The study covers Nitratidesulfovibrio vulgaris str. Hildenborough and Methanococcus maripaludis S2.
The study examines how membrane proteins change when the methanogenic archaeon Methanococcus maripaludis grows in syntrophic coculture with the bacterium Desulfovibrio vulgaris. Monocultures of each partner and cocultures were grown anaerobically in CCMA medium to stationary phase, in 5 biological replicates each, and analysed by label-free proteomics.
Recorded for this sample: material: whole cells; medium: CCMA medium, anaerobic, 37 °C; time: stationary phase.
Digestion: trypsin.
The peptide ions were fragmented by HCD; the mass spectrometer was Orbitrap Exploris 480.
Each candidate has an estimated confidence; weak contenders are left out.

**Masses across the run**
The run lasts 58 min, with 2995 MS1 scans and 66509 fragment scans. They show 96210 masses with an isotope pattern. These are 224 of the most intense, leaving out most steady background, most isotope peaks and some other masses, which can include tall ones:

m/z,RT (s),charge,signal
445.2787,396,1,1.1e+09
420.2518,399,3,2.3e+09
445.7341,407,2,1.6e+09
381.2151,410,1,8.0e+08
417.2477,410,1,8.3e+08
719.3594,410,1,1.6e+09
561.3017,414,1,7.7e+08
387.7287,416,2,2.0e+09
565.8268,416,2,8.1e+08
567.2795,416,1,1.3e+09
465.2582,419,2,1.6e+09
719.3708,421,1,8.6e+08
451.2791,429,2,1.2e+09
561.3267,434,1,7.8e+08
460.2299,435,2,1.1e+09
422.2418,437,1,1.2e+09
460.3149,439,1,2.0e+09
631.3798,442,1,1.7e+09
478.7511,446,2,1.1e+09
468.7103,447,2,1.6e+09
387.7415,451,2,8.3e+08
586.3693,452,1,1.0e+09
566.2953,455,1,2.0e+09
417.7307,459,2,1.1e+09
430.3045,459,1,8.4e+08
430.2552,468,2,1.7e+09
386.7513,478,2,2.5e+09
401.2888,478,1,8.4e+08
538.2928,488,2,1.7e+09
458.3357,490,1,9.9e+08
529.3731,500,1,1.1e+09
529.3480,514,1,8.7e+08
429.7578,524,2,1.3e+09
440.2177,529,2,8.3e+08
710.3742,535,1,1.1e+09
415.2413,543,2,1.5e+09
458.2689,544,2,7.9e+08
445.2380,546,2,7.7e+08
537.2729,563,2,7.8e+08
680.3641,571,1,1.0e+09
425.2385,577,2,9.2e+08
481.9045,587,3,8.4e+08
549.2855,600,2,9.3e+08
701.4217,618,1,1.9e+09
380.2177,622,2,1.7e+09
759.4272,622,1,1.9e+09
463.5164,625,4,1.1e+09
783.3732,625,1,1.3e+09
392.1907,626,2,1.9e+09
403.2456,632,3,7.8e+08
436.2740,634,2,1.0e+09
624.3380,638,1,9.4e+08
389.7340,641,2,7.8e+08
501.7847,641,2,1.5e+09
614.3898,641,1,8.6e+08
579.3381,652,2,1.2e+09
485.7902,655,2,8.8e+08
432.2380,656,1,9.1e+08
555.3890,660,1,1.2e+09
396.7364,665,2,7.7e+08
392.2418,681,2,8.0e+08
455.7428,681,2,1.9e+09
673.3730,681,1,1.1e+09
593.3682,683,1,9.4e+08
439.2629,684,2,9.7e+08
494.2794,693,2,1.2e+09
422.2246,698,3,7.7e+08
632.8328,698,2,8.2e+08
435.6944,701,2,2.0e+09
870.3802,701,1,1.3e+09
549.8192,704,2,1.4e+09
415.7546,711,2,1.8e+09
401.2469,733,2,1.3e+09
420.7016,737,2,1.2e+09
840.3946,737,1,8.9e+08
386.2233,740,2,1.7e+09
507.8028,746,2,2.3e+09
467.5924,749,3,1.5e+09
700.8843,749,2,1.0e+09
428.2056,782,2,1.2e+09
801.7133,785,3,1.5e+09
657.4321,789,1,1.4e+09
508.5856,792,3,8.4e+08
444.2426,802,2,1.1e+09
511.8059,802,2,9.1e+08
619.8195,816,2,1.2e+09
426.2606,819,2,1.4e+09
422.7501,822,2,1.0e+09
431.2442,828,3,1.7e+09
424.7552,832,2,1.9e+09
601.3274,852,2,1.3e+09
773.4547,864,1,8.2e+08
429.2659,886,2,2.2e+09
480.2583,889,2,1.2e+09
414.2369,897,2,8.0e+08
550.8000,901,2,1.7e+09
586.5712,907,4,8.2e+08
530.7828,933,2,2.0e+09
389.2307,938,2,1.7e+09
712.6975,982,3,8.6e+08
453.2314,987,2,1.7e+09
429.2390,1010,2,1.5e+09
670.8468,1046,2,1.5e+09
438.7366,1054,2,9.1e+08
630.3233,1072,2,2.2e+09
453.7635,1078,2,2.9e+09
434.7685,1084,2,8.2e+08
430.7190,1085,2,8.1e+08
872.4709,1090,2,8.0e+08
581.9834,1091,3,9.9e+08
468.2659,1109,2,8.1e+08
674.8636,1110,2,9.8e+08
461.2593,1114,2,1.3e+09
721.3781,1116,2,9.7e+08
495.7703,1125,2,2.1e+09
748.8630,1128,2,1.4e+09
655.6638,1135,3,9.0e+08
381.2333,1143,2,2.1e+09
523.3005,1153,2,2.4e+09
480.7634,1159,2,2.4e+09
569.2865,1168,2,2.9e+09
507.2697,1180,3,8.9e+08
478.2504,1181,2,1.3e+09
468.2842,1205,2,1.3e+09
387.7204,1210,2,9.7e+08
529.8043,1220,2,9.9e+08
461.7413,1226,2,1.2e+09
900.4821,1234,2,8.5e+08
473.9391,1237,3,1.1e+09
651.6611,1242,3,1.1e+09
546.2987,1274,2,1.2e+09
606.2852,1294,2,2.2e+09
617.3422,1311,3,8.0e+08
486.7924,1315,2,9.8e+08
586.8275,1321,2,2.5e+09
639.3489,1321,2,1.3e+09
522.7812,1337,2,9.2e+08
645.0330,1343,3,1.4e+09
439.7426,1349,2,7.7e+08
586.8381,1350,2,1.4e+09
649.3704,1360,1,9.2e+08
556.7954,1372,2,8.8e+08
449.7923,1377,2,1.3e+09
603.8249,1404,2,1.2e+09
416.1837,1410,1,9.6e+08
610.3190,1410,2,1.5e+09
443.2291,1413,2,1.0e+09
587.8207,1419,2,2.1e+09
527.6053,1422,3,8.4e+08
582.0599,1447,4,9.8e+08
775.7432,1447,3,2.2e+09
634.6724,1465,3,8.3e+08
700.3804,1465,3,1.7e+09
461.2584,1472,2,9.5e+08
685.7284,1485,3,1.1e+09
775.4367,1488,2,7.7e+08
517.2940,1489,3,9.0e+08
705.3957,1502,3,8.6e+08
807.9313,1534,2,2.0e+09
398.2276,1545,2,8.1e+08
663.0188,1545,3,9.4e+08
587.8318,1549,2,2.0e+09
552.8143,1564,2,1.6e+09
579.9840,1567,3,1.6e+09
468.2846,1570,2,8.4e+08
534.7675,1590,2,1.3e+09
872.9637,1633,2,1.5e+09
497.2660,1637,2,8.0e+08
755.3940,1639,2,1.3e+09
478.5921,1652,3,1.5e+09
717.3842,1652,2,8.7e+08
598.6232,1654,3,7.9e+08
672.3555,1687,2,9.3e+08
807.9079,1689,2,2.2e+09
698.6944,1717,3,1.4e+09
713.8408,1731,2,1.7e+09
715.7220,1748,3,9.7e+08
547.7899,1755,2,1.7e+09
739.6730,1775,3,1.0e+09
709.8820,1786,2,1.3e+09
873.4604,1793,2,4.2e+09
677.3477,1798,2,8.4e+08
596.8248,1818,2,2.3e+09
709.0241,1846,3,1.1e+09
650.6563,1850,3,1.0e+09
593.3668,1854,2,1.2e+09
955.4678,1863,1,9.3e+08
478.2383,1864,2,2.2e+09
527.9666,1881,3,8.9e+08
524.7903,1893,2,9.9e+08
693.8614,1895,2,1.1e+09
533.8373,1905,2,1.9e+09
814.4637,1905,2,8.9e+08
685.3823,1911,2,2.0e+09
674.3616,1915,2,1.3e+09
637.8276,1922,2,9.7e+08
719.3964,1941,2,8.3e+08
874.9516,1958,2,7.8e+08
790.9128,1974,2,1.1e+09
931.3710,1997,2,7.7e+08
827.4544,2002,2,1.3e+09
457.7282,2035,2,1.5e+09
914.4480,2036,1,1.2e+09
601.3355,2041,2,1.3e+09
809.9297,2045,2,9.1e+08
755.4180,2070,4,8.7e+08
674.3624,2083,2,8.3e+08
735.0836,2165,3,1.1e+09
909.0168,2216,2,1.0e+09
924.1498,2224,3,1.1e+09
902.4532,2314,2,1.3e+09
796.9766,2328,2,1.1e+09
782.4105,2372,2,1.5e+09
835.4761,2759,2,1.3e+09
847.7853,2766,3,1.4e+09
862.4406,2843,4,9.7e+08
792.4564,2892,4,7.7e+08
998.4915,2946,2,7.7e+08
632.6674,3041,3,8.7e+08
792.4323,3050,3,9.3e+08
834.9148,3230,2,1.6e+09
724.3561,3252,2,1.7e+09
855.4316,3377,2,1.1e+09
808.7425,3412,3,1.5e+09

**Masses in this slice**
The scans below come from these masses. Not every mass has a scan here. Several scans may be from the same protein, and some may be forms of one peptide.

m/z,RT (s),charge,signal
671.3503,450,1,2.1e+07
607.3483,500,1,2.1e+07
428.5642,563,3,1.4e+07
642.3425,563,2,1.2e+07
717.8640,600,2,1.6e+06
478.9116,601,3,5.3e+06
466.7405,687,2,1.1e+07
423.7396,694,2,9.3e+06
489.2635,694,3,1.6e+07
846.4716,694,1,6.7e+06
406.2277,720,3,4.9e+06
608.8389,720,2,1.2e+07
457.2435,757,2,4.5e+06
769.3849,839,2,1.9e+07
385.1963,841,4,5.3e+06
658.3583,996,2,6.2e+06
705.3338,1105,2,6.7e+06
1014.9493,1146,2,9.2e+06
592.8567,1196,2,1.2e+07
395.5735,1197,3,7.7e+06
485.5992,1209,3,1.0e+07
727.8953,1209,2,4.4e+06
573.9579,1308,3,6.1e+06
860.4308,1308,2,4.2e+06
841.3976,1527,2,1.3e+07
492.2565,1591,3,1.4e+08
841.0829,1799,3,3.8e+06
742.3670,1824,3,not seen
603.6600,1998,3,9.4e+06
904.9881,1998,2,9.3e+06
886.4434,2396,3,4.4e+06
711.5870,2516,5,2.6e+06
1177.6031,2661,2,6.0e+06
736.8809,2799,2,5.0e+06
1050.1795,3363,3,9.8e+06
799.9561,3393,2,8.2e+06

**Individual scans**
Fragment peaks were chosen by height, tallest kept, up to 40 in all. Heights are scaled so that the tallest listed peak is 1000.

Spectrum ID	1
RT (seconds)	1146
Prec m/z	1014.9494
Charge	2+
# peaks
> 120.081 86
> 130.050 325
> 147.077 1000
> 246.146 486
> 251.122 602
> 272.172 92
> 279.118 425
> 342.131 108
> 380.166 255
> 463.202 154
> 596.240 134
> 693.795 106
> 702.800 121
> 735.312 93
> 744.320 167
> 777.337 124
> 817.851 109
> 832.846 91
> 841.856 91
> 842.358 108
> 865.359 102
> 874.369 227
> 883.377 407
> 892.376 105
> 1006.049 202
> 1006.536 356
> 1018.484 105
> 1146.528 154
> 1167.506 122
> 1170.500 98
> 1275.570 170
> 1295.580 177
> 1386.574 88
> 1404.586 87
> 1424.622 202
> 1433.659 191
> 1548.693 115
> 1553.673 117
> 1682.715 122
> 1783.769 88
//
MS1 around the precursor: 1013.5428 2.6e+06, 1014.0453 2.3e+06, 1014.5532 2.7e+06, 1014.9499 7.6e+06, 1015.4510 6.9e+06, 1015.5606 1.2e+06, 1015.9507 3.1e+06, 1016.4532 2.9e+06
What each peak is: 147.077 (y1+); 246.146 (y2+); 1018.484 (y9+); 1146.528 (y10+); 1275.570 (y11+); 1433.659 (y13+); 1548.693 (y14+); 279.118 (b2+); 380.166 (b3+); 596.240 (b5+); 1167.506 (b10+); 1295.580 (b12+); 1424.622 (b13+); 1553.673 (b14+); 777.337 (b14++); 1682.715 (b15+); 841.856 (b15++); 1783.769 (b16+); 892.376 (b16++); 130.050 (y1-NH3+); 463.202 (b4-H2O+); 865.359 (b8-H2O+); 832.846 (b15-H2O++); 883.377 (b16-H2O++); 251.122 (a2+); 120.081 (F immonium); 842.358 (b15++ M+1)
Possible sequences:
1. MFTTDGTEQRGAEEETVQ | confident

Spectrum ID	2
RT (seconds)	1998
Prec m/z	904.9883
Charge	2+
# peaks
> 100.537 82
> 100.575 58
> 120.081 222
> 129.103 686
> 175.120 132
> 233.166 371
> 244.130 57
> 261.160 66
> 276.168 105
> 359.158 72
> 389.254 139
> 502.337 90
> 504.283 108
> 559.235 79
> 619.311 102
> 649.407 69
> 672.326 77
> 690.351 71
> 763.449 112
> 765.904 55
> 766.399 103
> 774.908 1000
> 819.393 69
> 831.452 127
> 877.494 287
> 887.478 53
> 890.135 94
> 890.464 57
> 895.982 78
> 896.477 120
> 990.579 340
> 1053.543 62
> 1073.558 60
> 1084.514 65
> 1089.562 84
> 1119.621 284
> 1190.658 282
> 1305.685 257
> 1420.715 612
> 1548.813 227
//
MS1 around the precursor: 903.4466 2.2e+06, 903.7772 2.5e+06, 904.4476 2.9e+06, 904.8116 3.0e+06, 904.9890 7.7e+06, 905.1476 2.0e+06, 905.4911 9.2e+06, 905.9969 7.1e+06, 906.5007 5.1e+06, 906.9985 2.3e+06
What each peak is: 175.120 (y1+); 276.168 (y2+); 502.337 (y4+); 649.407 (y5+); 763.449 (y6+); 877.494 (y7+); 990.579 (y8+); 1119.621 (y9+); 1190.658 (y10+); 1305.685 (y11+); 1548.813 (y13+); 774.908 (y13++); 831.452 (y14++); 261.160 (b2+); 389.254 (b3+); 504.283 (b4+); 619.311 (b5+); 690.351 (b6+); 819.393 (b7+); 1420.715 (b12+); 765.904 (y13-H2O++); 766.399 (y13-NH3++); 233.166 (a2+); 895.982 (precursor-H2O++); 896.477 (precursor-NH3++); 244.130 (int(KD)); 359.158 (int(KDD)); 120.081 (F immonium)
Possible sequences:
1. FIKDDAELNNFLLTR | confident

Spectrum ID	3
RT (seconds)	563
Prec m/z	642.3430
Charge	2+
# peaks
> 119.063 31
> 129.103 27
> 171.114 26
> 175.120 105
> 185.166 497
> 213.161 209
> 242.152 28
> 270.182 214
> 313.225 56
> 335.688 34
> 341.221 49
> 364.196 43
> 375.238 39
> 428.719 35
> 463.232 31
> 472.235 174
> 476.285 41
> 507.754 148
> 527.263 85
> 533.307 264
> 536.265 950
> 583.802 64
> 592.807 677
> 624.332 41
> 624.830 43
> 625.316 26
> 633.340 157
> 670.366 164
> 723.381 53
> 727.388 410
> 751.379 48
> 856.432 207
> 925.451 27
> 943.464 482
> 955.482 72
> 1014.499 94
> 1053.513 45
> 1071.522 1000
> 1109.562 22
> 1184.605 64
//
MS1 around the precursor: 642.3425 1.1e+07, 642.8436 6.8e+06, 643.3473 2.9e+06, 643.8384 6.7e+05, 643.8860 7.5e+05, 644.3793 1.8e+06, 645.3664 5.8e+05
What each peak is: 175.120 (y1+); 375.238 (y3+); 476.285 (y4+); 533.307 (y5+); 670.366 (y6+); 335.688 (y6++); 727.388 (y7+); 364.196 (y7++); 856.432 (y8+); 428.719 (y8++); 943.464 (y9+); 472.235 (y9++); 1014.499 (y10+); 507.754 (y10++); 1071.522 (y11+); 536.265 (y11++); 1184.605 (y12+); 592.807 (y12++); 213.161 (b2+); 270.182 (b3+); 341.221 (b4+); 751.379 (b8+); 1109.562 (b12+); 925.451 (y9-H2O+); 463.232 (y9-H2O++); 1053.513 (y11-H2O+); 527.263 (y11-H2O++); 583.802 (y12-H2O++); 185.166 (a2+); 313.225 (a4+); 723.381 (a8+); 633.340 (precursor-H2O++); 171.114 (int(LG)); 242.152 (int(LGA))
Possible sequences:
1. VLGASEGHGTTVR | confident

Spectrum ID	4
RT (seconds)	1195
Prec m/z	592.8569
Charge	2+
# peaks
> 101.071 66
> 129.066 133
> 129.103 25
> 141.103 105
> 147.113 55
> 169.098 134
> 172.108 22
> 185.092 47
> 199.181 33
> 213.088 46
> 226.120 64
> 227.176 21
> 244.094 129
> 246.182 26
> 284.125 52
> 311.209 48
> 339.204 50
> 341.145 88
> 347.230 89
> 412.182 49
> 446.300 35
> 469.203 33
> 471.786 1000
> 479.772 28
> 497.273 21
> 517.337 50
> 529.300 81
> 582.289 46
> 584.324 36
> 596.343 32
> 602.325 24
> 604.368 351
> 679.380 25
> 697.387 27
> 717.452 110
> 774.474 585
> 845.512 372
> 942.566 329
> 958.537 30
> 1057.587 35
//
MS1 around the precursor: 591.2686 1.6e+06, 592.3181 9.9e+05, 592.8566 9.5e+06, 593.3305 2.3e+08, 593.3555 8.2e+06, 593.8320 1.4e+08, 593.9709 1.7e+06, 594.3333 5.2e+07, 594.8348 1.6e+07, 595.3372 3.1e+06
What each peak is: 602.325 (y6+); 958.537 (y9+); 479.772 (y9++); 227.176 (b2+); 584.324 (y6-H2O+); 199.181 (a2+)
Possible sequences:
1. LIIDKAVDAAR | tentative
Likely co-fragmented peptide: GADPAGISAVTVK/2 at m/z 593.33, with 129.066 (b2+); 147.113 (y1+); 244.094 (b3+); 246.182 (y2+); 341.145 (b4+); 347.230 (y3+); 412.182 (b5+); 446.300 (y4+); 469.203 (b6+); 517.337 (y5+); 582.289 (b7+); 604.368 (y6+); 717.452 (y7+); 774.474 (y8+); 845.512 (y9+); 942.566 (y10+); 1057.587 (y11+)

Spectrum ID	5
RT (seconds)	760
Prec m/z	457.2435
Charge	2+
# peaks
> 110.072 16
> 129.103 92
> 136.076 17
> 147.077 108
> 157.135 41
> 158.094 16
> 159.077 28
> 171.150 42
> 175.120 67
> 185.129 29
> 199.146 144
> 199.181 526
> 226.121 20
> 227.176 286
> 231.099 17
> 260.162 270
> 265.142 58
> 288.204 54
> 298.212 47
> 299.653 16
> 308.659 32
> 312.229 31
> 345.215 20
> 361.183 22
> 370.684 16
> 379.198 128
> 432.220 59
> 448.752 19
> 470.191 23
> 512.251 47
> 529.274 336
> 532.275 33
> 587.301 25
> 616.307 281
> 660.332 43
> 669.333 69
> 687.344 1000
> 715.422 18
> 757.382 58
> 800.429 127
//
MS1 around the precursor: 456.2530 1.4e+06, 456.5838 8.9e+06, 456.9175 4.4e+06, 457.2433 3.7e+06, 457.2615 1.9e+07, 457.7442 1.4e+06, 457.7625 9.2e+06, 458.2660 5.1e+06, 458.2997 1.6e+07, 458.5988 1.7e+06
What each peak is: 175.120 (y1+); 288.204 (y2+); 532.275 (y4+); 660.332 (y5+); 757.382 (y6+); 379.198 (y6++); 158.094 (y1-NH3+); 370.684 (y6-NH3++); 129.103 (a2+)
Possible sequences:
1. GVPQEDLR | fairly confident
Likely co-fragmented peptide: LLASPAGER/2 at m/z 457.26, with 227.176 (b2+); 298.212 (b3+); 361.183 (y3+); 432.220 (y4+); 529.274 (y5+); 616.307 (y6+); 687.344 (y7+); 800.429 (y8+)

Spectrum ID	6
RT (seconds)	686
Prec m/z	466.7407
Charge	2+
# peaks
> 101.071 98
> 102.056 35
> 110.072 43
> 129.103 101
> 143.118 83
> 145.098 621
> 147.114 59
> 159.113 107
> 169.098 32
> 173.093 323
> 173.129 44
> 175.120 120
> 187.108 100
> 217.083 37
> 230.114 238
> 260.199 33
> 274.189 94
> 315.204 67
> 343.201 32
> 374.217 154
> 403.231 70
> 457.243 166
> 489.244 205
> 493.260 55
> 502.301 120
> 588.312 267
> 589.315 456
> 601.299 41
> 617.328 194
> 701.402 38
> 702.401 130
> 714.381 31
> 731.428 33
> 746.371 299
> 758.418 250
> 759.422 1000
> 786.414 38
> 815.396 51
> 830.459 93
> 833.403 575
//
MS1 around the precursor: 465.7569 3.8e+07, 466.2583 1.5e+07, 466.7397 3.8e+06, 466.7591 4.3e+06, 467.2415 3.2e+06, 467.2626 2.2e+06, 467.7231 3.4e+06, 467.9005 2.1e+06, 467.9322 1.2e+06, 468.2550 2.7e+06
What each peak is: 175.120 (y1+); 274.189 (y2+); 403.231 (y3+); 502.301 (y4+); 617.328 (y5+); 746.371 (y6+); 833.403 (y7+); 187.108 (b2+); 815.396 (y7-H2O+); 169.098 (b2-H2O+); 159.113 (a2+); 102.056 (E immonium)
Possible sequences:
1. VSEDVEVR | confident
Likely co-fragmented peptide: TAGLVDQAR/2 at m/z 465.76, with 173.093 (b2+); 230.114 (b3+); 343.201 (b4+); 374.217 (y3+); 489.244 (y4+); 588.312 (y5+); 701.402 (y6+); 758.418 (y7+)

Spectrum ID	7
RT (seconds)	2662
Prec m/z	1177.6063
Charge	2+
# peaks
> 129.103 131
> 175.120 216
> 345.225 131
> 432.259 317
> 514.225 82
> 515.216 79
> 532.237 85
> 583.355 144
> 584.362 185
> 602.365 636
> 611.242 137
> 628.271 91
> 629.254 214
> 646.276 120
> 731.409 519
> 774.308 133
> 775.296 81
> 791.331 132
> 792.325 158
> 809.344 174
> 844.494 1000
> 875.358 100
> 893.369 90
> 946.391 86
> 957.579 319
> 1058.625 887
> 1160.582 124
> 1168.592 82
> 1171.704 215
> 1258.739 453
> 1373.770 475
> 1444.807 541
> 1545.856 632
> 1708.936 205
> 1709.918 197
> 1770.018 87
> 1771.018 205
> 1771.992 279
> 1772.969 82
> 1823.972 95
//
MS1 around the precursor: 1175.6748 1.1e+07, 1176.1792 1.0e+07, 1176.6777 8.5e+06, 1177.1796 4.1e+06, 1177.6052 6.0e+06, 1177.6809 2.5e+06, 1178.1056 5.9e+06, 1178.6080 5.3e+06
What each peak is: 175.120 (y1+); 345.225 (y3+); 432.259 (y4+); 602.365 (y6+); 731.409 (y7+); 844.494 (y8+); 957.579 (y9+); 1058.625 (y10+); 1171.704 (y11+); 1258.739 (y12+); 1373.770 (y13+); 1444.807 (y14+); 1545.856 (y15+); 1708.936 (y16+); 532.237 (b6+); 646.276 (b7+); 809.344 (b8+); 584.362 (y6-H2O+); 514.225 (b6-H2O+); 515.216 (b6-NH3+); 628.271 (b7-H2O+); 629.254 (b7-NH3+); 791.331 (b8-H2O+); 792.325 (b8-NH3+); 893.369 (b9-NH3+); 1168.592 (precursor-H2O++)
Possible sequences:
1. TTGTGNNYTADSITILEGLSAVR | confident

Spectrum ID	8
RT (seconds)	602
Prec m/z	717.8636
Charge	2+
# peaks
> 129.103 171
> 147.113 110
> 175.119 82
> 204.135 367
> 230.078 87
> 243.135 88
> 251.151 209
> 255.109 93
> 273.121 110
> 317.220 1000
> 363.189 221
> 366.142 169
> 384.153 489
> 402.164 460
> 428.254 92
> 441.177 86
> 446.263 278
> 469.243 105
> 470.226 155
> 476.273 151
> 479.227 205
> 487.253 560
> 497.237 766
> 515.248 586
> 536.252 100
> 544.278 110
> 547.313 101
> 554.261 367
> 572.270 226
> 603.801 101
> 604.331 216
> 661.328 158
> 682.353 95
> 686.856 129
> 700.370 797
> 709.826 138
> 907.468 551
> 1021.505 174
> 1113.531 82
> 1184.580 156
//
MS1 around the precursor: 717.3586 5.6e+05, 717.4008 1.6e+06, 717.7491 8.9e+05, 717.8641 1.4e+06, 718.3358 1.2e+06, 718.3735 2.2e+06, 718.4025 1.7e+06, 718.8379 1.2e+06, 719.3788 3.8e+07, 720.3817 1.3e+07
What each peak is: 147.113 (y1+); 1113.531 (y10+); 1184.580 (y11+); 661.328 (y12++); 251.151 (b2+); 129.103 (y1-H2O+); 554.261 (b11-H2O++)
Possible sequences:
1. LHAGGKFDNNAYK | fairly confident

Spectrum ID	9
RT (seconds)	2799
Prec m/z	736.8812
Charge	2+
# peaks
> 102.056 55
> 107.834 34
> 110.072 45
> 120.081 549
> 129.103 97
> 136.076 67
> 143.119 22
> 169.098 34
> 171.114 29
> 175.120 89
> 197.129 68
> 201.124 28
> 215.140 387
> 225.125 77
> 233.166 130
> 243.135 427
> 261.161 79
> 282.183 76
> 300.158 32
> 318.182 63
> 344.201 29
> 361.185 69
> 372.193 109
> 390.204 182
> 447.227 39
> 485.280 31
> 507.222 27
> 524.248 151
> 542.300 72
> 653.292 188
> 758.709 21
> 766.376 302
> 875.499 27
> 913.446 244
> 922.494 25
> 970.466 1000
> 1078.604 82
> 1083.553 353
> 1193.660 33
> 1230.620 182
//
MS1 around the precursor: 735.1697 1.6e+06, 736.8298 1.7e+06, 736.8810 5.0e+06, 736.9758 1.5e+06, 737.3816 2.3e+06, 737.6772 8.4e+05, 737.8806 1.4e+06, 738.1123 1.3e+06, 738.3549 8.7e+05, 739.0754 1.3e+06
What each peak is: 175.120 (y1+); 361.185 (y3+); 524.248 (y4+); 653.292 (y5+); 766.376 (y6+); 913.446 (y7+); 970.466 (y8+); 1083.553 (y9+); 1230.620 (y10+); 243.135 (b2+); 390.204 (b3+); 507.222 (y4-NH3+); 225.125 (b2-H2O+); 372.193 (b3-H2O+); 485.280 (b4-H2O+); 542.300 (b5-H2O+); 102.056 (a1+); 215.140 (a2+); 143.119 (int(LG-CO)); 171.114 (int(LG)); 233.166 (int(LF-CO)); 261.161 (int(LF)); 318.182 (int(FLG)); 447.227 (int(GFLE)); 120.081 (F immonium); 136.076 (Y immonium)
Possible sequences:
1. ELFLGFLEYGER | confident

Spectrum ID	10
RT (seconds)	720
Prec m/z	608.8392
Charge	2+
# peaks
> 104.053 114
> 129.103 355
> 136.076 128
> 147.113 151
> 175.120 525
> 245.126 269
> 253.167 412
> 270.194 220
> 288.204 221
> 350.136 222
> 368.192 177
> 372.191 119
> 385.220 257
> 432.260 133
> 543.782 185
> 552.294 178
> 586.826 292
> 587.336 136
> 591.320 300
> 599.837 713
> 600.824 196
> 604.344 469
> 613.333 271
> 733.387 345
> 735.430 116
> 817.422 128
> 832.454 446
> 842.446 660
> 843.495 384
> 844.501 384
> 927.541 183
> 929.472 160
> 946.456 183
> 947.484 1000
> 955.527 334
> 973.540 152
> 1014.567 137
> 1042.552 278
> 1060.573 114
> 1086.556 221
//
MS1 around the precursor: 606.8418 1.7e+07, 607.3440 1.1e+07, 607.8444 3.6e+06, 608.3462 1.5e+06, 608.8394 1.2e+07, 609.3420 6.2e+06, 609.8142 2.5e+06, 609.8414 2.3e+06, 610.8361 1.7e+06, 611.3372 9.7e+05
What each peak is: 175.120 (y1+); 432.260 (y4+); 604.344 (y6+); 733.387 (y7+); 832.454 (y8+); 947.484 (y9+); 552.294 (y10++); 270.194 (b2+); 385.220 (b3+); 613.333 (b5+); 842.446 (b8+); 955.527 (b9+); 1042.552 (b10+); 245.126 (y2-NH3+); 929.472 (y9-H2O+); 1086.556 (y10-NH3+); 543.782 (y10-NH3++); 253.167 (b2-NH3+); 368.192 (b3-NH3+); 1014.567 (a10+); 599.837 (precursor-H2O++)
Possible sequences:
1. IRDVETAGISR | confident

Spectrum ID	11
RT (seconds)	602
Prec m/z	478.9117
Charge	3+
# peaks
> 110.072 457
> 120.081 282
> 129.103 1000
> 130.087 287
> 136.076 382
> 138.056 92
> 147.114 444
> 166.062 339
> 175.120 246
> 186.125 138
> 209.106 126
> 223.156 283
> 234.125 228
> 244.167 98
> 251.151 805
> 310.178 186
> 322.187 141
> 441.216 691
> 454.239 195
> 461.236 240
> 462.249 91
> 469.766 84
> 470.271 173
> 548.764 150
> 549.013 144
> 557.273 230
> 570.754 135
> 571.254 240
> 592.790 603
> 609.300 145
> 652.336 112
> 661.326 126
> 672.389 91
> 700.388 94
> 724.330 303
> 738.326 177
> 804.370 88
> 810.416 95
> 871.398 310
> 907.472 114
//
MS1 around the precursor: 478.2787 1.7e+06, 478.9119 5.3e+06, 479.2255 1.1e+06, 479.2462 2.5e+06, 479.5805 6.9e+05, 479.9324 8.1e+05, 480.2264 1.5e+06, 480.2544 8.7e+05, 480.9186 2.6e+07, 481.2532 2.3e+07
Same neutral mass as scan 8, in a different charge state and at about the same time. Shared peaks include that scan's b2+, y1+ and y12++.
What each peak is: 147.114 (y1+); 310.178 (y2+); 609.300 (y5+); 724.330 (y6+); 871.398 (y7+); 557.273 (y10++); 592.790 (y11++); 661.326 (y12++); 441.216 (y12+++); 251.151 (b2+); 322.187 (b3+); 129.103 (y1-H2O+); 130.087 (y1-NH3+); 548.764 (y10-NH3++); 223.156 (a2+); 186.125 (int(GK)); 209.106 (int(HA)); 110.072 (H immonium); 120.081 (F immonium); 136.076 (Y immonium)
Possible sequences:
1. LHAGGKFDNNAYK | confident

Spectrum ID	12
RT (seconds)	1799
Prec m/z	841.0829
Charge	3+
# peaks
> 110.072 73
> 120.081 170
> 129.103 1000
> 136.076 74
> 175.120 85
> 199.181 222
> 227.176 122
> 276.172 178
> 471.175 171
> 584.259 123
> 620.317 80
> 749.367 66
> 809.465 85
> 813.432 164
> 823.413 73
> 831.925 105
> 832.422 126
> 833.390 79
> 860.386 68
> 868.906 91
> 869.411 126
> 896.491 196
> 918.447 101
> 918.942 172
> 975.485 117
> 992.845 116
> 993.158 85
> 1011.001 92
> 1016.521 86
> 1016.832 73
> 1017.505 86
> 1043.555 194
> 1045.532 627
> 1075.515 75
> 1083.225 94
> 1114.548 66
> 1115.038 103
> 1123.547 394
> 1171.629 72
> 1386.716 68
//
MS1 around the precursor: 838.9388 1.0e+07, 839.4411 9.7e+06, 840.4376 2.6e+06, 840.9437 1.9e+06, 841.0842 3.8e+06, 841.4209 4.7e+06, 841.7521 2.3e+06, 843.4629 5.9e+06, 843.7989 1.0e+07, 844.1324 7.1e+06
What each peak is: 809.465 (y6+); 896.491 (y7+); 1043.555 (y8+); 1171.629 (y9+); 1386.716 (y11+); 831.925 (y13++); 1017.505 (y16++); 1123.547 (y18++); 276.172 (b2+); 129.103 (y1-H2O+); 749.367 (y12-H2O++); 823.413 (y13-NH3++); 1114.548 (y18-H2O++); 1115.038 (y18-NH3++); 471.175 (int(PDEE)); 584.259 (int(PDEEI)); 120.081 (F immonium); 136.076 (Y immonium); 832.422 (y13++ M+1)
Possible sequences:
1. FKPDEEIFETNQFSYETLRK | fairly confident

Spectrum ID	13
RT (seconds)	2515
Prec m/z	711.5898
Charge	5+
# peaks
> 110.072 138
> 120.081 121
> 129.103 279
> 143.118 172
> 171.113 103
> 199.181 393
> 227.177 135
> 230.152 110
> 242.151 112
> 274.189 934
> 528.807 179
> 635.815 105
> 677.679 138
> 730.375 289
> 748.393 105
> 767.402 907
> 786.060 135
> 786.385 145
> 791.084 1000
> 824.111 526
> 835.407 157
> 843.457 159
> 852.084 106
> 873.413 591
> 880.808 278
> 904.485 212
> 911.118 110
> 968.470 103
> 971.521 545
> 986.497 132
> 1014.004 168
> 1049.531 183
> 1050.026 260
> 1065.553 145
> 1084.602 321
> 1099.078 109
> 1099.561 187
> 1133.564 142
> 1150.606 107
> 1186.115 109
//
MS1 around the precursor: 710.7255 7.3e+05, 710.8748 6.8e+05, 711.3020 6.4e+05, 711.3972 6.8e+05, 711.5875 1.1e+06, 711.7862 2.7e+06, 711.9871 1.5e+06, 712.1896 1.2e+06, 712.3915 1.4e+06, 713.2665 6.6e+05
What each peak is: 274.189 (y2+); 986.497 (y8+); 1133.564 (y9+); 635.815 (y10++); 677.679 (y16+++); 1065.553 (y17++); 748.393 (y18+++); 1150.606 (y19++); 767.402 (y19+++); 1186.115 (y20++); 791.084 (y20+++); 824.111 (y21+++); 880.808 (y23+++); 904.485 (y24+++); 230.152 (b2+); 730.375 (b7+); 843.457 (b8+); 971.521 (b10+); 1084.602 (b11+); 968.470 (y8-H2O+); 143.118 (int(LG-CO)); 171.113 (int(LG)); 242.151 (int(IAG)); 110.072 (H immonium); 120.081 (F immonium)
Possible sequences:
1. TKLGNSEIAGIVAGIVYDRLNVHFEENPKDVR | fairly confident

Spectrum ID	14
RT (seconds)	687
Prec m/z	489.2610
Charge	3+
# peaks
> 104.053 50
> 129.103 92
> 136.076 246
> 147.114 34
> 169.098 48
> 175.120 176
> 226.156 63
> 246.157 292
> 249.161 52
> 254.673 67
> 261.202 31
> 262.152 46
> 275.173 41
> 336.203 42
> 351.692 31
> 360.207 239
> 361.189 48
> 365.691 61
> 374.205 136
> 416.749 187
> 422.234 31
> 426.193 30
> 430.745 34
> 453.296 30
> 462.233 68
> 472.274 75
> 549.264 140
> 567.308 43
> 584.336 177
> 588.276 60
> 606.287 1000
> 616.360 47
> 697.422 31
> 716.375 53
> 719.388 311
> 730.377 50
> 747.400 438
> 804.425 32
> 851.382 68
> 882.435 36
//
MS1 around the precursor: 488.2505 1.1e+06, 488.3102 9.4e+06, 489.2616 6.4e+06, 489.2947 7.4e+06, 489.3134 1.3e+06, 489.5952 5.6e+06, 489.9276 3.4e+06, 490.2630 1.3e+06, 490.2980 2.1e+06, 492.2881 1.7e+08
What each peak is: 175.120 (y1+); 246.157 (y2+); 462.233 (y4+); 549.264 (y5+); 606.287 (y6+); 882.435 (y8+); 453.296 (b4+); 584.336 (b5+); 747.400 (b6+); 374.205 (b6++); 430.745 (b7++); 588.276 (y6-H2O+); 567.308 (b5-NH3+); 730.377 (b6-NH3+); 365.691 (b6-NH3++); 422.234 (b7-NH3++); 169.098 (int(PA)); 104.053 (M immonium); 136.076 (Y immonium)
Possible sequences:
1. KRPAMYIGSTDAR | confident

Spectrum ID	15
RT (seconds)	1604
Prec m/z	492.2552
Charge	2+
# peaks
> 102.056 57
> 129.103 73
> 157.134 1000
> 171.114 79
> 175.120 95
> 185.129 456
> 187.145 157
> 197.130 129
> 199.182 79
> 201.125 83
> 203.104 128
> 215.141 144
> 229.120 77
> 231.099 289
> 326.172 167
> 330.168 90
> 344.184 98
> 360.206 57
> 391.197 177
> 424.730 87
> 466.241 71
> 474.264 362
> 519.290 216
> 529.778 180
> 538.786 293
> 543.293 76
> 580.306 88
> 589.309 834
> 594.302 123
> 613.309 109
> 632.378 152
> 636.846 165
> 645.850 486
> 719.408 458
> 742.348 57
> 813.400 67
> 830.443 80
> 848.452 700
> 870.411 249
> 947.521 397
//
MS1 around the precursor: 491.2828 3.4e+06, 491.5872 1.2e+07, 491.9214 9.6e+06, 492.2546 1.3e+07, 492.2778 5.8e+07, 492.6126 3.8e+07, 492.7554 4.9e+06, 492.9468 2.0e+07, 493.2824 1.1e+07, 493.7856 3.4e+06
What each peak is: 175.120 (y1+); 466.241 (y4+); 613.309 (y5+); 742.348 (y6+); 813.400 (y7+); 870.411 (y8+); 171.114 (b2+); 102.056 (E immonium)
Possible sequences:
1. IGAEFFGSR | fairly confident
Likely co-fragmented peptide: ALLTEVESLKSER/3 at m/z 492.28, with 185.129 (b2+); 519.290 (y4+); 632.378 (y5+); 719.408 (y6+); 848.452 (y7+); 947.521 (y8+)

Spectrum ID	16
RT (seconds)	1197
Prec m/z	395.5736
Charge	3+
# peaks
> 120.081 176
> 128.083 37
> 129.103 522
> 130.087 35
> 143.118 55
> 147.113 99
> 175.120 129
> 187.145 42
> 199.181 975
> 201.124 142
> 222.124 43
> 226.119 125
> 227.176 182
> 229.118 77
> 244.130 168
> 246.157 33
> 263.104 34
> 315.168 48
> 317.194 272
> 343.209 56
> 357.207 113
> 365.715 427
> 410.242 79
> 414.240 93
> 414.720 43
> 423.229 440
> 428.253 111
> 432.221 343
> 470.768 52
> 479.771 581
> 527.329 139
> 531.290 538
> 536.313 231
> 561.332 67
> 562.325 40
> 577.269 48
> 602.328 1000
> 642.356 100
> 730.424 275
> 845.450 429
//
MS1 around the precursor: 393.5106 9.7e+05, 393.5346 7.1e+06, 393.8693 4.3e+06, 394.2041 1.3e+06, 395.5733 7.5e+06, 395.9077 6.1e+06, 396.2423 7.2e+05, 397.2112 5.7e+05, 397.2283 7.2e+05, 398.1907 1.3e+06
What each peak is: 175.120 (y1+); 246.157 (y2+); 317.194 (y3+); 432.221 (y4+); 531.290 (y5+); 602.328 (y6+); 730.424 (y7+); 365.715 (y7++); 845.450 (y8+); 423.229 (y8++); 479.771 (y9++); 536.313 (y10++); 227.176 (b2+); 414.720 (y8-NH3++); 470.768 (y9-H2O++); 199.181 (a2+); 201.124 (int(ID-CO)); 229.118 (int(ID)); 244.130 (int(DK)); 315.168 (int(DKA)); 428.253 (int(IDKA))
Possible sequences:
1. LIIDKAVDAAR | confident

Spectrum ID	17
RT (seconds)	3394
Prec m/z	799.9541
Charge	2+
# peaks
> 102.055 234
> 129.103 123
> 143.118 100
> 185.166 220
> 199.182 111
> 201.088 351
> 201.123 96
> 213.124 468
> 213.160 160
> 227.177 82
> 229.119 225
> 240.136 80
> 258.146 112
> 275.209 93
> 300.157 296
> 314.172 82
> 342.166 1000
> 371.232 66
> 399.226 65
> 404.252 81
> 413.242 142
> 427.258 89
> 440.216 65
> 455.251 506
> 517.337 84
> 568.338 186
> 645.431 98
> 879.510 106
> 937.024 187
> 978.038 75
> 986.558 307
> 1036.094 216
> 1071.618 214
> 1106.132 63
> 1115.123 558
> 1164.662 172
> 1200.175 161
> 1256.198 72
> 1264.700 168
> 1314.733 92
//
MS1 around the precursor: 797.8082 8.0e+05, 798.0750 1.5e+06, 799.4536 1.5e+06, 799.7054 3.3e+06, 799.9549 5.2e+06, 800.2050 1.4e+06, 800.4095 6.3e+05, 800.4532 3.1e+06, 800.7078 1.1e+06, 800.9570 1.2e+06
What each peak is: 1071.618 (y11+); 201.123 (b2+); 427.258 (y4-NH3+); 102.055 (E immonium)
Possible sequences:
1. LSPETVVAAVMGVLGR | tentative

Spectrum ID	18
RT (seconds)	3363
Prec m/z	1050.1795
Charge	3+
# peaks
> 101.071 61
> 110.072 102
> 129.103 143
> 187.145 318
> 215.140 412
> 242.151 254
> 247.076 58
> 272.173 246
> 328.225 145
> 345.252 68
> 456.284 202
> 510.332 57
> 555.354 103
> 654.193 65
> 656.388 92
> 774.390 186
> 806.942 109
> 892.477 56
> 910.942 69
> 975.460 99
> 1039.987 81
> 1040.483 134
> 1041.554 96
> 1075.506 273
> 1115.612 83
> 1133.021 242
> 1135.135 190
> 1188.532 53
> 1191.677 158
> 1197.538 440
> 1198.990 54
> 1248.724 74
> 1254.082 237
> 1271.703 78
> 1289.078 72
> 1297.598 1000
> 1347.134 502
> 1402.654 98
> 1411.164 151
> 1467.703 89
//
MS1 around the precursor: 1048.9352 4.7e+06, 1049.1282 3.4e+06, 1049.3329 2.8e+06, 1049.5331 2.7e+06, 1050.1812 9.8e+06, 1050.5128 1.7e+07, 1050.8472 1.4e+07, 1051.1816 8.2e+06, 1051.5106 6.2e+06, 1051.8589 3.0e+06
What each peak is: 272.173 (y2+); 656.388 (y5+); 774.390 (y13++); 910.942 (y16++); 975.460 (y17++); 1039.987 (y18++); 1075.506 (y19++); 1133.021 (y20++); 1197.538 (y21++); 1254.082 (y22++); 1297.598 (y23++); 1347.134 (y24++); 1411.164 (y25++); 1467.703 (y26++); 215.140 (b2+); 328.225 (b3+); 456.284 (b4+); 555.354 (b5+); 1188.532 (y21-H2O++); 1289.078 (y23-NH3++); 1402.654 (y25-NH3++); 187.145 (a2+); 242.151 (int(LQ)); 101.071 (Q immonium); 1040.483 (y18++ M+1)
Possible sequences:
1. TLLQVSIEDAEEASDAFEQLMGDRVEPR | confident

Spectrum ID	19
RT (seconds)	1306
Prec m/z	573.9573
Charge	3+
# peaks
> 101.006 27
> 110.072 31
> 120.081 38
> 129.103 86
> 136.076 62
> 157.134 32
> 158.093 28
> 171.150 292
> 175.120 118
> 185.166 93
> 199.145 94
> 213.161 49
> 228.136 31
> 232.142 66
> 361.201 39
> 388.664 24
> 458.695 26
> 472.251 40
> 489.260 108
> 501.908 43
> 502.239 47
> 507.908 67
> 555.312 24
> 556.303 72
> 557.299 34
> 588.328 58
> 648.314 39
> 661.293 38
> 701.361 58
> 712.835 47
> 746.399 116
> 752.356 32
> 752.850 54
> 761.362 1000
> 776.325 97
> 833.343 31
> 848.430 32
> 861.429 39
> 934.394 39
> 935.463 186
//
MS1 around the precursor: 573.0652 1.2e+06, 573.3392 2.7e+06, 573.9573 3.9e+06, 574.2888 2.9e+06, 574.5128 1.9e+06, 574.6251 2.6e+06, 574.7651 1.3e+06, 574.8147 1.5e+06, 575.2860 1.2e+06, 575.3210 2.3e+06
What each peak is: 175.120 (y1+); 361.201 (y2+); 489.260 (y3+); 588.328 (y4+); 746.399 (y6+); 861.429 (y7+); 648.314 (y10++); 712.835 (y11++); 761.362 (y12++); 507.908 (y12+++); 199.145 (b2+); 158.093 (y1-NH3+); 752.356 (y12-H2O++); 752.850 (y12-NH3++); 171.150 (a2+); 228.136 (int(VQ)); 661.293 (int(PERYD)); 776.325 (int(PERYDD)); 136.076 (Y immonium)
Possible sequences:
1. VVPERYDDGTVQWR | confident

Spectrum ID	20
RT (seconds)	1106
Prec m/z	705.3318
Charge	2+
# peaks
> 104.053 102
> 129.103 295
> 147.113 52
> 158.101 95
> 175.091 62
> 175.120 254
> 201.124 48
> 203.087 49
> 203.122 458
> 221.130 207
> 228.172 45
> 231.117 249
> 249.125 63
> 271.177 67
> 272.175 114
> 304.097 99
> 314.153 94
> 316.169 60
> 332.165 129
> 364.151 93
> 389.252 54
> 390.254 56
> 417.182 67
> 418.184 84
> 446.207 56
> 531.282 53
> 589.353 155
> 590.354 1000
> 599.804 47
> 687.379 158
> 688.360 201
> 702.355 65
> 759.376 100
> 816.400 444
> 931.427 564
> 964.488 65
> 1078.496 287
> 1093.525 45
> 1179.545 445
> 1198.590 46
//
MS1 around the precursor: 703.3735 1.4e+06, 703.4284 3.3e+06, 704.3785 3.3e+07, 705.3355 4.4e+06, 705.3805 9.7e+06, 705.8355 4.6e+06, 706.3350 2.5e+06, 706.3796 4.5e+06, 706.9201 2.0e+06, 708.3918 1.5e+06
What each peak is: 175.120 (y1+); 272.175 (y2+); 702.355 (y6+); 759.376 (y7+); 816.400 (y8+); 931.427 (y9+); 1078.496 (y10+); 1179.545 (y11+); 231.117 (b2+); 332.165 (b3+); 314.153 (b3-H2O+); 203.122 (a2+); 201.124 (int(VT)); 221.130 (int(TF-CO)); 249.125 (int(TF)); 364.151 (int(TFD)); 104.053 (M immonium)
Possible sequences:
1. MVTFDGGSQNTPR | confident

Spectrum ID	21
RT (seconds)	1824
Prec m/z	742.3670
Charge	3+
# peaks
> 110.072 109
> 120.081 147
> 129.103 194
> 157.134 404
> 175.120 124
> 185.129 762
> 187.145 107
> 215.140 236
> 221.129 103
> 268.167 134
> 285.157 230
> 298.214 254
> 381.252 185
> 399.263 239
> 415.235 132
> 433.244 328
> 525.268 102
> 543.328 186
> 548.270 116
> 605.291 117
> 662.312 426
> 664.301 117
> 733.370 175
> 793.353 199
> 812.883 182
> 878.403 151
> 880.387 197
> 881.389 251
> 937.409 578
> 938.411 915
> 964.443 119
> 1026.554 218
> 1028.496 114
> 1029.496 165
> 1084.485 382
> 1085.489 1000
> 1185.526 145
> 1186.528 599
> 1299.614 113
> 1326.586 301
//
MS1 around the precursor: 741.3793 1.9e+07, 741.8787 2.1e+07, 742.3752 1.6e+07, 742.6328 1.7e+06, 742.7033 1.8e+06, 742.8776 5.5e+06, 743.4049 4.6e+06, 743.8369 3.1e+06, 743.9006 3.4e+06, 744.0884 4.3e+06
What each peak is: 175.120 (y1+); 1326.586 (y11+); 812.883 (y15++); 878.403 (y16++); 964.443 (y18++); 185.129 (b2+); 298.214 (b3+); 399.263 (b4+); 381.252 (b4-H2O+); 157.134 (a2+)
Possible sequences:
1. ALITAMGAGIGEDDTDYDKLR | fairly confident

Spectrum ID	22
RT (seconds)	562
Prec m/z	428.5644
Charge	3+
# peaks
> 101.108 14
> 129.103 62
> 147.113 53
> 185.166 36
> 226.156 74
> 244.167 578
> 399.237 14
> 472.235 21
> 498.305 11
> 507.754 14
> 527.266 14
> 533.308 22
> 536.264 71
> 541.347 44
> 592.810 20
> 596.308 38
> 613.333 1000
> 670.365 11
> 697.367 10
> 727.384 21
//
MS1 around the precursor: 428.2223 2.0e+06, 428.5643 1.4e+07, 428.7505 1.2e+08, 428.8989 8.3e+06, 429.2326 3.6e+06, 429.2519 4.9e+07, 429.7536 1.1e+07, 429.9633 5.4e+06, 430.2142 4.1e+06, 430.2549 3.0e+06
Same neutral mass as scan 3, in a different charge state and at about the same time. The peaks in common include that scan's y5+, y6+, y7+, y9++, y10++, y11++ and y12++.
What each peak is: 533.308 (y5+); 670.365 (y6+); 727.384 (y7+); 472.235 (y9++); 507.754 (y10++); 536.264 (y11++); 592.810 (y12++); 527.266 (y11-H2O++); 596.308 (b7-H2O+); 185.166 (a2+)
Possible sequences:
1. VLGASEGHGTTVR | fairly confident

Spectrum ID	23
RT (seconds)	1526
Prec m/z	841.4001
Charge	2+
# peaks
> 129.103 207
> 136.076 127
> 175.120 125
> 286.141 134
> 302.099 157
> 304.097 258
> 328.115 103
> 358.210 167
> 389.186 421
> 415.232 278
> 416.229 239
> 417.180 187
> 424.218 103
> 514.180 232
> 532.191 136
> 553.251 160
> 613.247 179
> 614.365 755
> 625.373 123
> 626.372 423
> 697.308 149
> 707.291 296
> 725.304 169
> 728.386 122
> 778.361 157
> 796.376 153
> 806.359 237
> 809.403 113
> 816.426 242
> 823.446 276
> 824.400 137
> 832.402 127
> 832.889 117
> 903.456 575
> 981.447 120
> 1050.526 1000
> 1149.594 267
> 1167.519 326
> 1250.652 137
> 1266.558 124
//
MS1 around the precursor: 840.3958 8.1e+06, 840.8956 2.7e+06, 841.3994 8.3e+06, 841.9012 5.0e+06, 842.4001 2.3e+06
What each peak is: 175.120 (y1+); 809.403 (y6+); 981.447 (y8+); 1167.519 (y10+); 1266.558 (y11+); 832.402 (precursor-H2O++); 832.889 (precursor-NH3++)
Possible sequences:
1. KGETVGEGDMFDLQR | fairly confident
Likely co-fragmented peptide: ADDETVFSSDPVATAR/2 at m/z 840.89, with 302.099 (b3+); 532.191 (b5+); 614.365 (y6+); 816.426 (y8+); 903.456 (y9+); 1050.526 (y10+); 1149.594 (y11+)

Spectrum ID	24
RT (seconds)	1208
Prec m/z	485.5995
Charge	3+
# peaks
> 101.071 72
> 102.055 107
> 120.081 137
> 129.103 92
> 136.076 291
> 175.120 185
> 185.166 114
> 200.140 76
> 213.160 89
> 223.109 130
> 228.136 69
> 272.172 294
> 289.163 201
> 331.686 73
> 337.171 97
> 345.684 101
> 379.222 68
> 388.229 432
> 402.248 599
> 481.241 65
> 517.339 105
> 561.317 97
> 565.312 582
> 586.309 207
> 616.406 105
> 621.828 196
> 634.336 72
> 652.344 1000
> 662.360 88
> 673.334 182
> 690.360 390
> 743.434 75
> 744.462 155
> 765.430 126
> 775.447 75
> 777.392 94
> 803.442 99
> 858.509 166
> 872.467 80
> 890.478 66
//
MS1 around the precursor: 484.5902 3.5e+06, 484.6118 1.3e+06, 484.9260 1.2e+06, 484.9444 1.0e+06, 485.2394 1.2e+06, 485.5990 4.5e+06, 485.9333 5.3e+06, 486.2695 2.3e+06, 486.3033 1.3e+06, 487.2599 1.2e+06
What each peak is: 175.120 (y1+); 289.163 (y2+); 402.248 (y3+); 565.312 (y4+); 652.344 (y5+); 765.430 (y6+); 561.317 (b4+); 690.360 (b5+); 345.684 (b5++); 803.442 (b6+); 890.478 (b7+); 634.336 (y5-H2O+); 673.334 (b5-NH3+); 337.171 (b5-NH3++); 872.467 (b7-H2O+); 662.360 (a5+); 775.447 (a6+); 102.055 (E immonium); 120.081 (F immonium); 136.076 (Y immonium)
Possible sequences:
1. KRFEELSYLNR | confident
Likely co-fragmented peptide: INQVLSGIK/2 at m/z 486.30, with 228.136 (b2+); 517.339 (y5+); 616.406 (y6+); 744.462 (y7+); 858.509 (y8+)

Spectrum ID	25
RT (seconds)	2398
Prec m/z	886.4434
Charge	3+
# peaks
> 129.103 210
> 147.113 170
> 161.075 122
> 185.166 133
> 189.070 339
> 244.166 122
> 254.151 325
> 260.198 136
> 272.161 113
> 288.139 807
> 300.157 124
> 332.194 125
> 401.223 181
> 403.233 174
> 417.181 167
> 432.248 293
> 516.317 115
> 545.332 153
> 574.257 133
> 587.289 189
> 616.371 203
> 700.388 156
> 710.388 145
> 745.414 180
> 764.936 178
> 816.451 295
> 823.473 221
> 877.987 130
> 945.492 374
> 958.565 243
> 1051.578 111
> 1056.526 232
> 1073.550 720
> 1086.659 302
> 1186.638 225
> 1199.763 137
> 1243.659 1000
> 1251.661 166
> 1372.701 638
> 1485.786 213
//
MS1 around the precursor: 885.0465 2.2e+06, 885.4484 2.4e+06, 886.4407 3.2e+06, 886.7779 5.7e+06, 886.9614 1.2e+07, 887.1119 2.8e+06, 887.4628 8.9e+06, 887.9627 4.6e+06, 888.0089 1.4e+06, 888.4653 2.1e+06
What each peak is: 147.113 (y1+); 244.166 (y2+); 710.388 (y6+); 823.473 (y7+); 1051.578 (y9+); 1251.661 (y11+); 272.161 (b3+); 129.103 (y1-H2O+); 403.233 (y7-H2O++); 254.151 (b3-H2O+)
Possible sequences:
1. ASLVNNYDLTDAEAEEVLDLTHPK | fairly confident
Likely co-fragmented peptide: GMVIEGIQEAEALGDIK/2 at m/z 886.96, with 189.070 (b2+); 260.198 (y2+); 288.139 (b3+); 401.223 (b4+); 432.248 (y4+); 545.332 (y5+); 587.289 (b6+); 616.371 (y6+); 745.414 (y7+); 816.451 (y8+); 945.492 (y9+); 1073.550 (y10+); 1186.638 (y11+); 1243.659 (y12+); 1372.701 (y13+); 1485.786 (y14+)

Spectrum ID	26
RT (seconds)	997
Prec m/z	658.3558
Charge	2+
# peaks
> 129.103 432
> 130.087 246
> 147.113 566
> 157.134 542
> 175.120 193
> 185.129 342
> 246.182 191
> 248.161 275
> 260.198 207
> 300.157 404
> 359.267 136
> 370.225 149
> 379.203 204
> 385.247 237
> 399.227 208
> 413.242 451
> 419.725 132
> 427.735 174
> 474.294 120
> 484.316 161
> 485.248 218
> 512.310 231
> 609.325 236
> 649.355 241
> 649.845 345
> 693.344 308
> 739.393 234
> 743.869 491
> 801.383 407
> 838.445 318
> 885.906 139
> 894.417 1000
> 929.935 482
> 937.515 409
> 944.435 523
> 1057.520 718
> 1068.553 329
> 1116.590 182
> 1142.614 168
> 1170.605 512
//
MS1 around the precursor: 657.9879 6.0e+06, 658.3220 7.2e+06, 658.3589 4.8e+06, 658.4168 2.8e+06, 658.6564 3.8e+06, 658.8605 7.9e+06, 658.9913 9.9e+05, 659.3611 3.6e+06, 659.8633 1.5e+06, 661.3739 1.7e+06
What each peak is: 147.113 (y1+); 248.161 (y2+); 379.203 (y3+); 838.445 (b8+); 419.725 (b8++); 937.515 (b9+); 1068.553 (b10+); 129.103 (y1-H2O+); 130.087 (y1-NH3+); 649.355 (precursor-H2O++); 649.845 (precursor-NH3++); 300.157 (int(AVE)); 399.227 (int(AVEV))
Possible sequences:
1. EGRPAVEVVMTK | fairly confident

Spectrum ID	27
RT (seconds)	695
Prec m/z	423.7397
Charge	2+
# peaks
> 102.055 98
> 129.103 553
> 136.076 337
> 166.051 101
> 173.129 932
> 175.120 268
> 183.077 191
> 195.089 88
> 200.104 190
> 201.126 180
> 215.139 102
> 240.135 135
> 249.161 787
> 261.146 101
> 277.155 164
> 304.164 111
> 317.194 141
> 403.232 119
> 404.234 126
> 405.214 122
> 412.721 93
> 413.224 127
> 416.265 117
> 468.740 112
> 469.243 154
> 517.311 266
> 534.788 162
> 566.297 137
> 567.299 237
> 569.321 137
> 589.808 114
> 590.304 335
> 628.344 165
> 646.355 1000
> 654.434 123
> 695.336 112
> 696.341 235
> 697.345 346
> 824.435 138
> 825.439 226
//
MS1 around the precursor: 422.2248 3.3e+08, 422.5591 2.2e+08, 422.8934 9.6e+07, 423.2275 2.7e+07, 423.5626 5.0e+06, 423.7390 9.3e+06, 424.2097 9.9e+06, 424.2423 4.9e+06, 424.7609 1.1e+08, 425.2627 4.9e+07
What each peak is: 175.120 (y1+); 317.194 (y3+); 416.265 (y4+); 517.311 (y5+); 646.355 (y6+); 201.126 (b2+); 628.344 (y6-H2O+); 173.129 (a2+); 102.055 (E immonium)
Possible sequences:
1. SIETVAAR | confident

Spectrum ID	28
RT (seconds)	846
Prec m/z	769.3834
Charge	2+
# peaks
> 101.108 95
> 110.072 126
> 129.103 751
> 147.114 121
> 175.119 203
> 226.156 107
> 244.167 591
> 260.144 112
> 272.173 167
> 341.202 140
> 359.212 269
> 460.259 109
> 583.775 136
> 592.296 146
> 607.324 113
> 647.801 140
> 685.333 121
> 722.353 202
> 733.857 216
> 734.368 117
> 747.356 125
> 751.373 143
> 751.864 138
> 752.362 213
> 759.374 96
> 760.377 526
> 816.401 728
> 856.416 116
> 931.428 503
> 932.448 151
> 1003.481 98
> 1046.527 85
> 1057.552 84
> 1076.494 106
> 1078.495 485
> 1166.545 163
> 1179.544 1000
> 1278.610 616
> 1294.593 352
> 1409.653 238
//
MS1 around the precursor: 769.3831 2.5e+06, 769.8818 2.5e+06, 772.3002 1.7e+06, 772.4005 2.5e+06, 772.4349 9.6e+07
Compared with scan 20, this peptide measures about 128.10 Da heavier. The peaks in common include scan 20's y1+, y2+, y7+, y8+, y9+, y10+ and y11+. Moved by the same mass: that scan's b2+ to 359.212 (b3+ here), b3+ to 460.259 (b4+ here).
What each peak is: 175.119 (y1+); 272.173 (y2+); 759.374 (y7+); 816.401 (y8+); 931.428 (y9+); 1078.495 (y10+); 1179.544 (y11+); 1278.610 (y12+); 1409.653 (y13+); 260.144 (b2+); 359.212 (b3+); 460.259 (b4+); 607.324 (b5+); 722.353 (b6+); 685.333 (y6-NH3+); 341.202 (b3-H2O+); 101.108 (a1+); 760.377 (precursor-H2O++)
Possible sequences:
1. KMVTFDGGSQNTPR | confident

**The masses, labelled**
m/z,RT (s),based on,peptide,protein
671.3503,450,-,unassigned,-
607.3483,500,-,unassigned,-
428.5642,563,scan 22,VLGASEGHGTTVR,gyrB
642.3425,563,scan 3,VLGASEGHGTTVR,gyrB
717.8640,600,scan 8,LHAGGKFDNNAYK,gyrB
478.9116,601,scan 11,LHAGGKFDNNAYK,gyrB
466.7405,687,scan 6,VSEDVEVR,gyrB
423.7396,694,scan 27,SIETVAAR,gyrB
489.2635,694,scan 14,KRPAMYIGSTDAR,gyrB
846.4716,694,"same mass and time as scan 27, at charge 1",SIETVAAR,gyrB
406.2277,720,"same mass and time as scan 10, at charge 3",IRDVETAGISR,gyrB
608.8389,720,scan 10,IRDVETAGISR,gyrB
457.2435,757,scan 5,GVPQEDLR,gyrB
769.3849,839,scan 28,KMVTFDGGSQNTPR,dolichyl-phosphooligosaccharide-protein glycotransferase (Q6LXC8)
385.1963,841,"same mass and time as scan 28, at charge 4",KMVTFDGGSQNTPR,dolichyl-phosphooligosaccharide-protein glycotransferase (Q6LXC8)
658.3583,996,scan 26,EGRPAVEVVMTK,gyrB
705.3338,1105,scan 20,MVTFDGGSQNTPR,dolichyl-phosphooligosaccharide-protein glycotransferase (Q6LXC8)
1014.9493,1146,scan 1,MFTTDGTEQRGAEEETVQ,Uncharacterized protein (Q728Q4)
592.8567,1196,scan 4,LIIDKAVDAAR (uncertain),"gyrB, if the peptide is right"
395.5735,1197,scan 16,LIIDKAVDAAR,gyrB
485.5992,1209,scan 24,KRFEELSYLNR,gyrB
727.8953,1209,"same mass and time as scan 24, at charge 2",KRFEELSYLNR,gyrB
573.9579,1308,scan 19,VVPERYDDGTVQWR,Uncharacterized protein (Q728Q4)
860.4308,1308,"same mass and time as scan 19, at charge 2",VVPERYDDGTVQWR,Uncharacterized protein (Q728Q4)
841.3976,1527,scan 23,KGETVGEGDMFDLQR,gyrB
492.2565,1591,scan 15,IGAEFFGSR,gyrB
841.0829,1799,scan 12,FKPDEEIFETNQFSYETLRK,gyrB
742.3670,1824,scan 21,ALITAMGAGIGEDDTDYDKLR,gyrB
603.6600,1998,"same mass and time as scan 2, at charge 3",FIKDDAELNNFLLTR,gyrB
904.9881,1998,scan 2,FIKDDAELNNFLLTR,gyrB
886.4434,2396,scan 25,ASLVNNYDLTDAEAEEVLDLTHPK,dolichyl-phosphooligosaccharide-protein glycotransferase (Q6LXC8)
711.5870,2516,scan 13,TKLGNSEIAGIVAGIVYDRLNVHFEENPKDVR,gyrB
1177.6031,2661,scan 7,TTGTGNNYTADSITILEGLSAVR,gyrB
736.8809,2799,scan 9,ELFLGFLEYGER,gyrB
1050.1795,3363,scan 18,TLLQVSIEDAEEASDAFEQLMGDRVEPR,gyrB
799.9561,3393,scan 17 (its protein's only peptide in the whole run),LSPETVVAAVMGVLGR (only a guess),"Heptosyltransferase family protein (Q72AN6), if the peptide is right (rests on one peptide)"

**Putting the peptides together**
- Scans 1 and 19: 2 peptides of Uncharacterized protein (DVU_2549, Q728Q4, Nitratidesulfovibrio vulgaris). These scans cover residues 60-91 of its 91 residues.
- Scans 2, 3, 5, 6, 7, 8, 9, 10, 11, 12, 13, 14, 15, 16, 18, 21, 22, 23, 24, 26 and 27: 19 peptides of DNA gyrase subunit B (gyrB, Q72G57, Nitratidesulfovibrio vulgaris). These scans cover residues 2-37, 89-113, 151-201, 341-383, 472-492, 548-570, 588-618, 670-678, 704-718 and 755-782 of its 798 residues. Scan 4 may belong here too.
- Scans 20, 25 and 28: 3 peptides of dolichyl-phosphooligosaccharide-protein glycotransferase (MMP1424, Q6LXC8, Methanococcus maripaludis). These scans cover residues 552-565 and 629-652 of its 852 residues.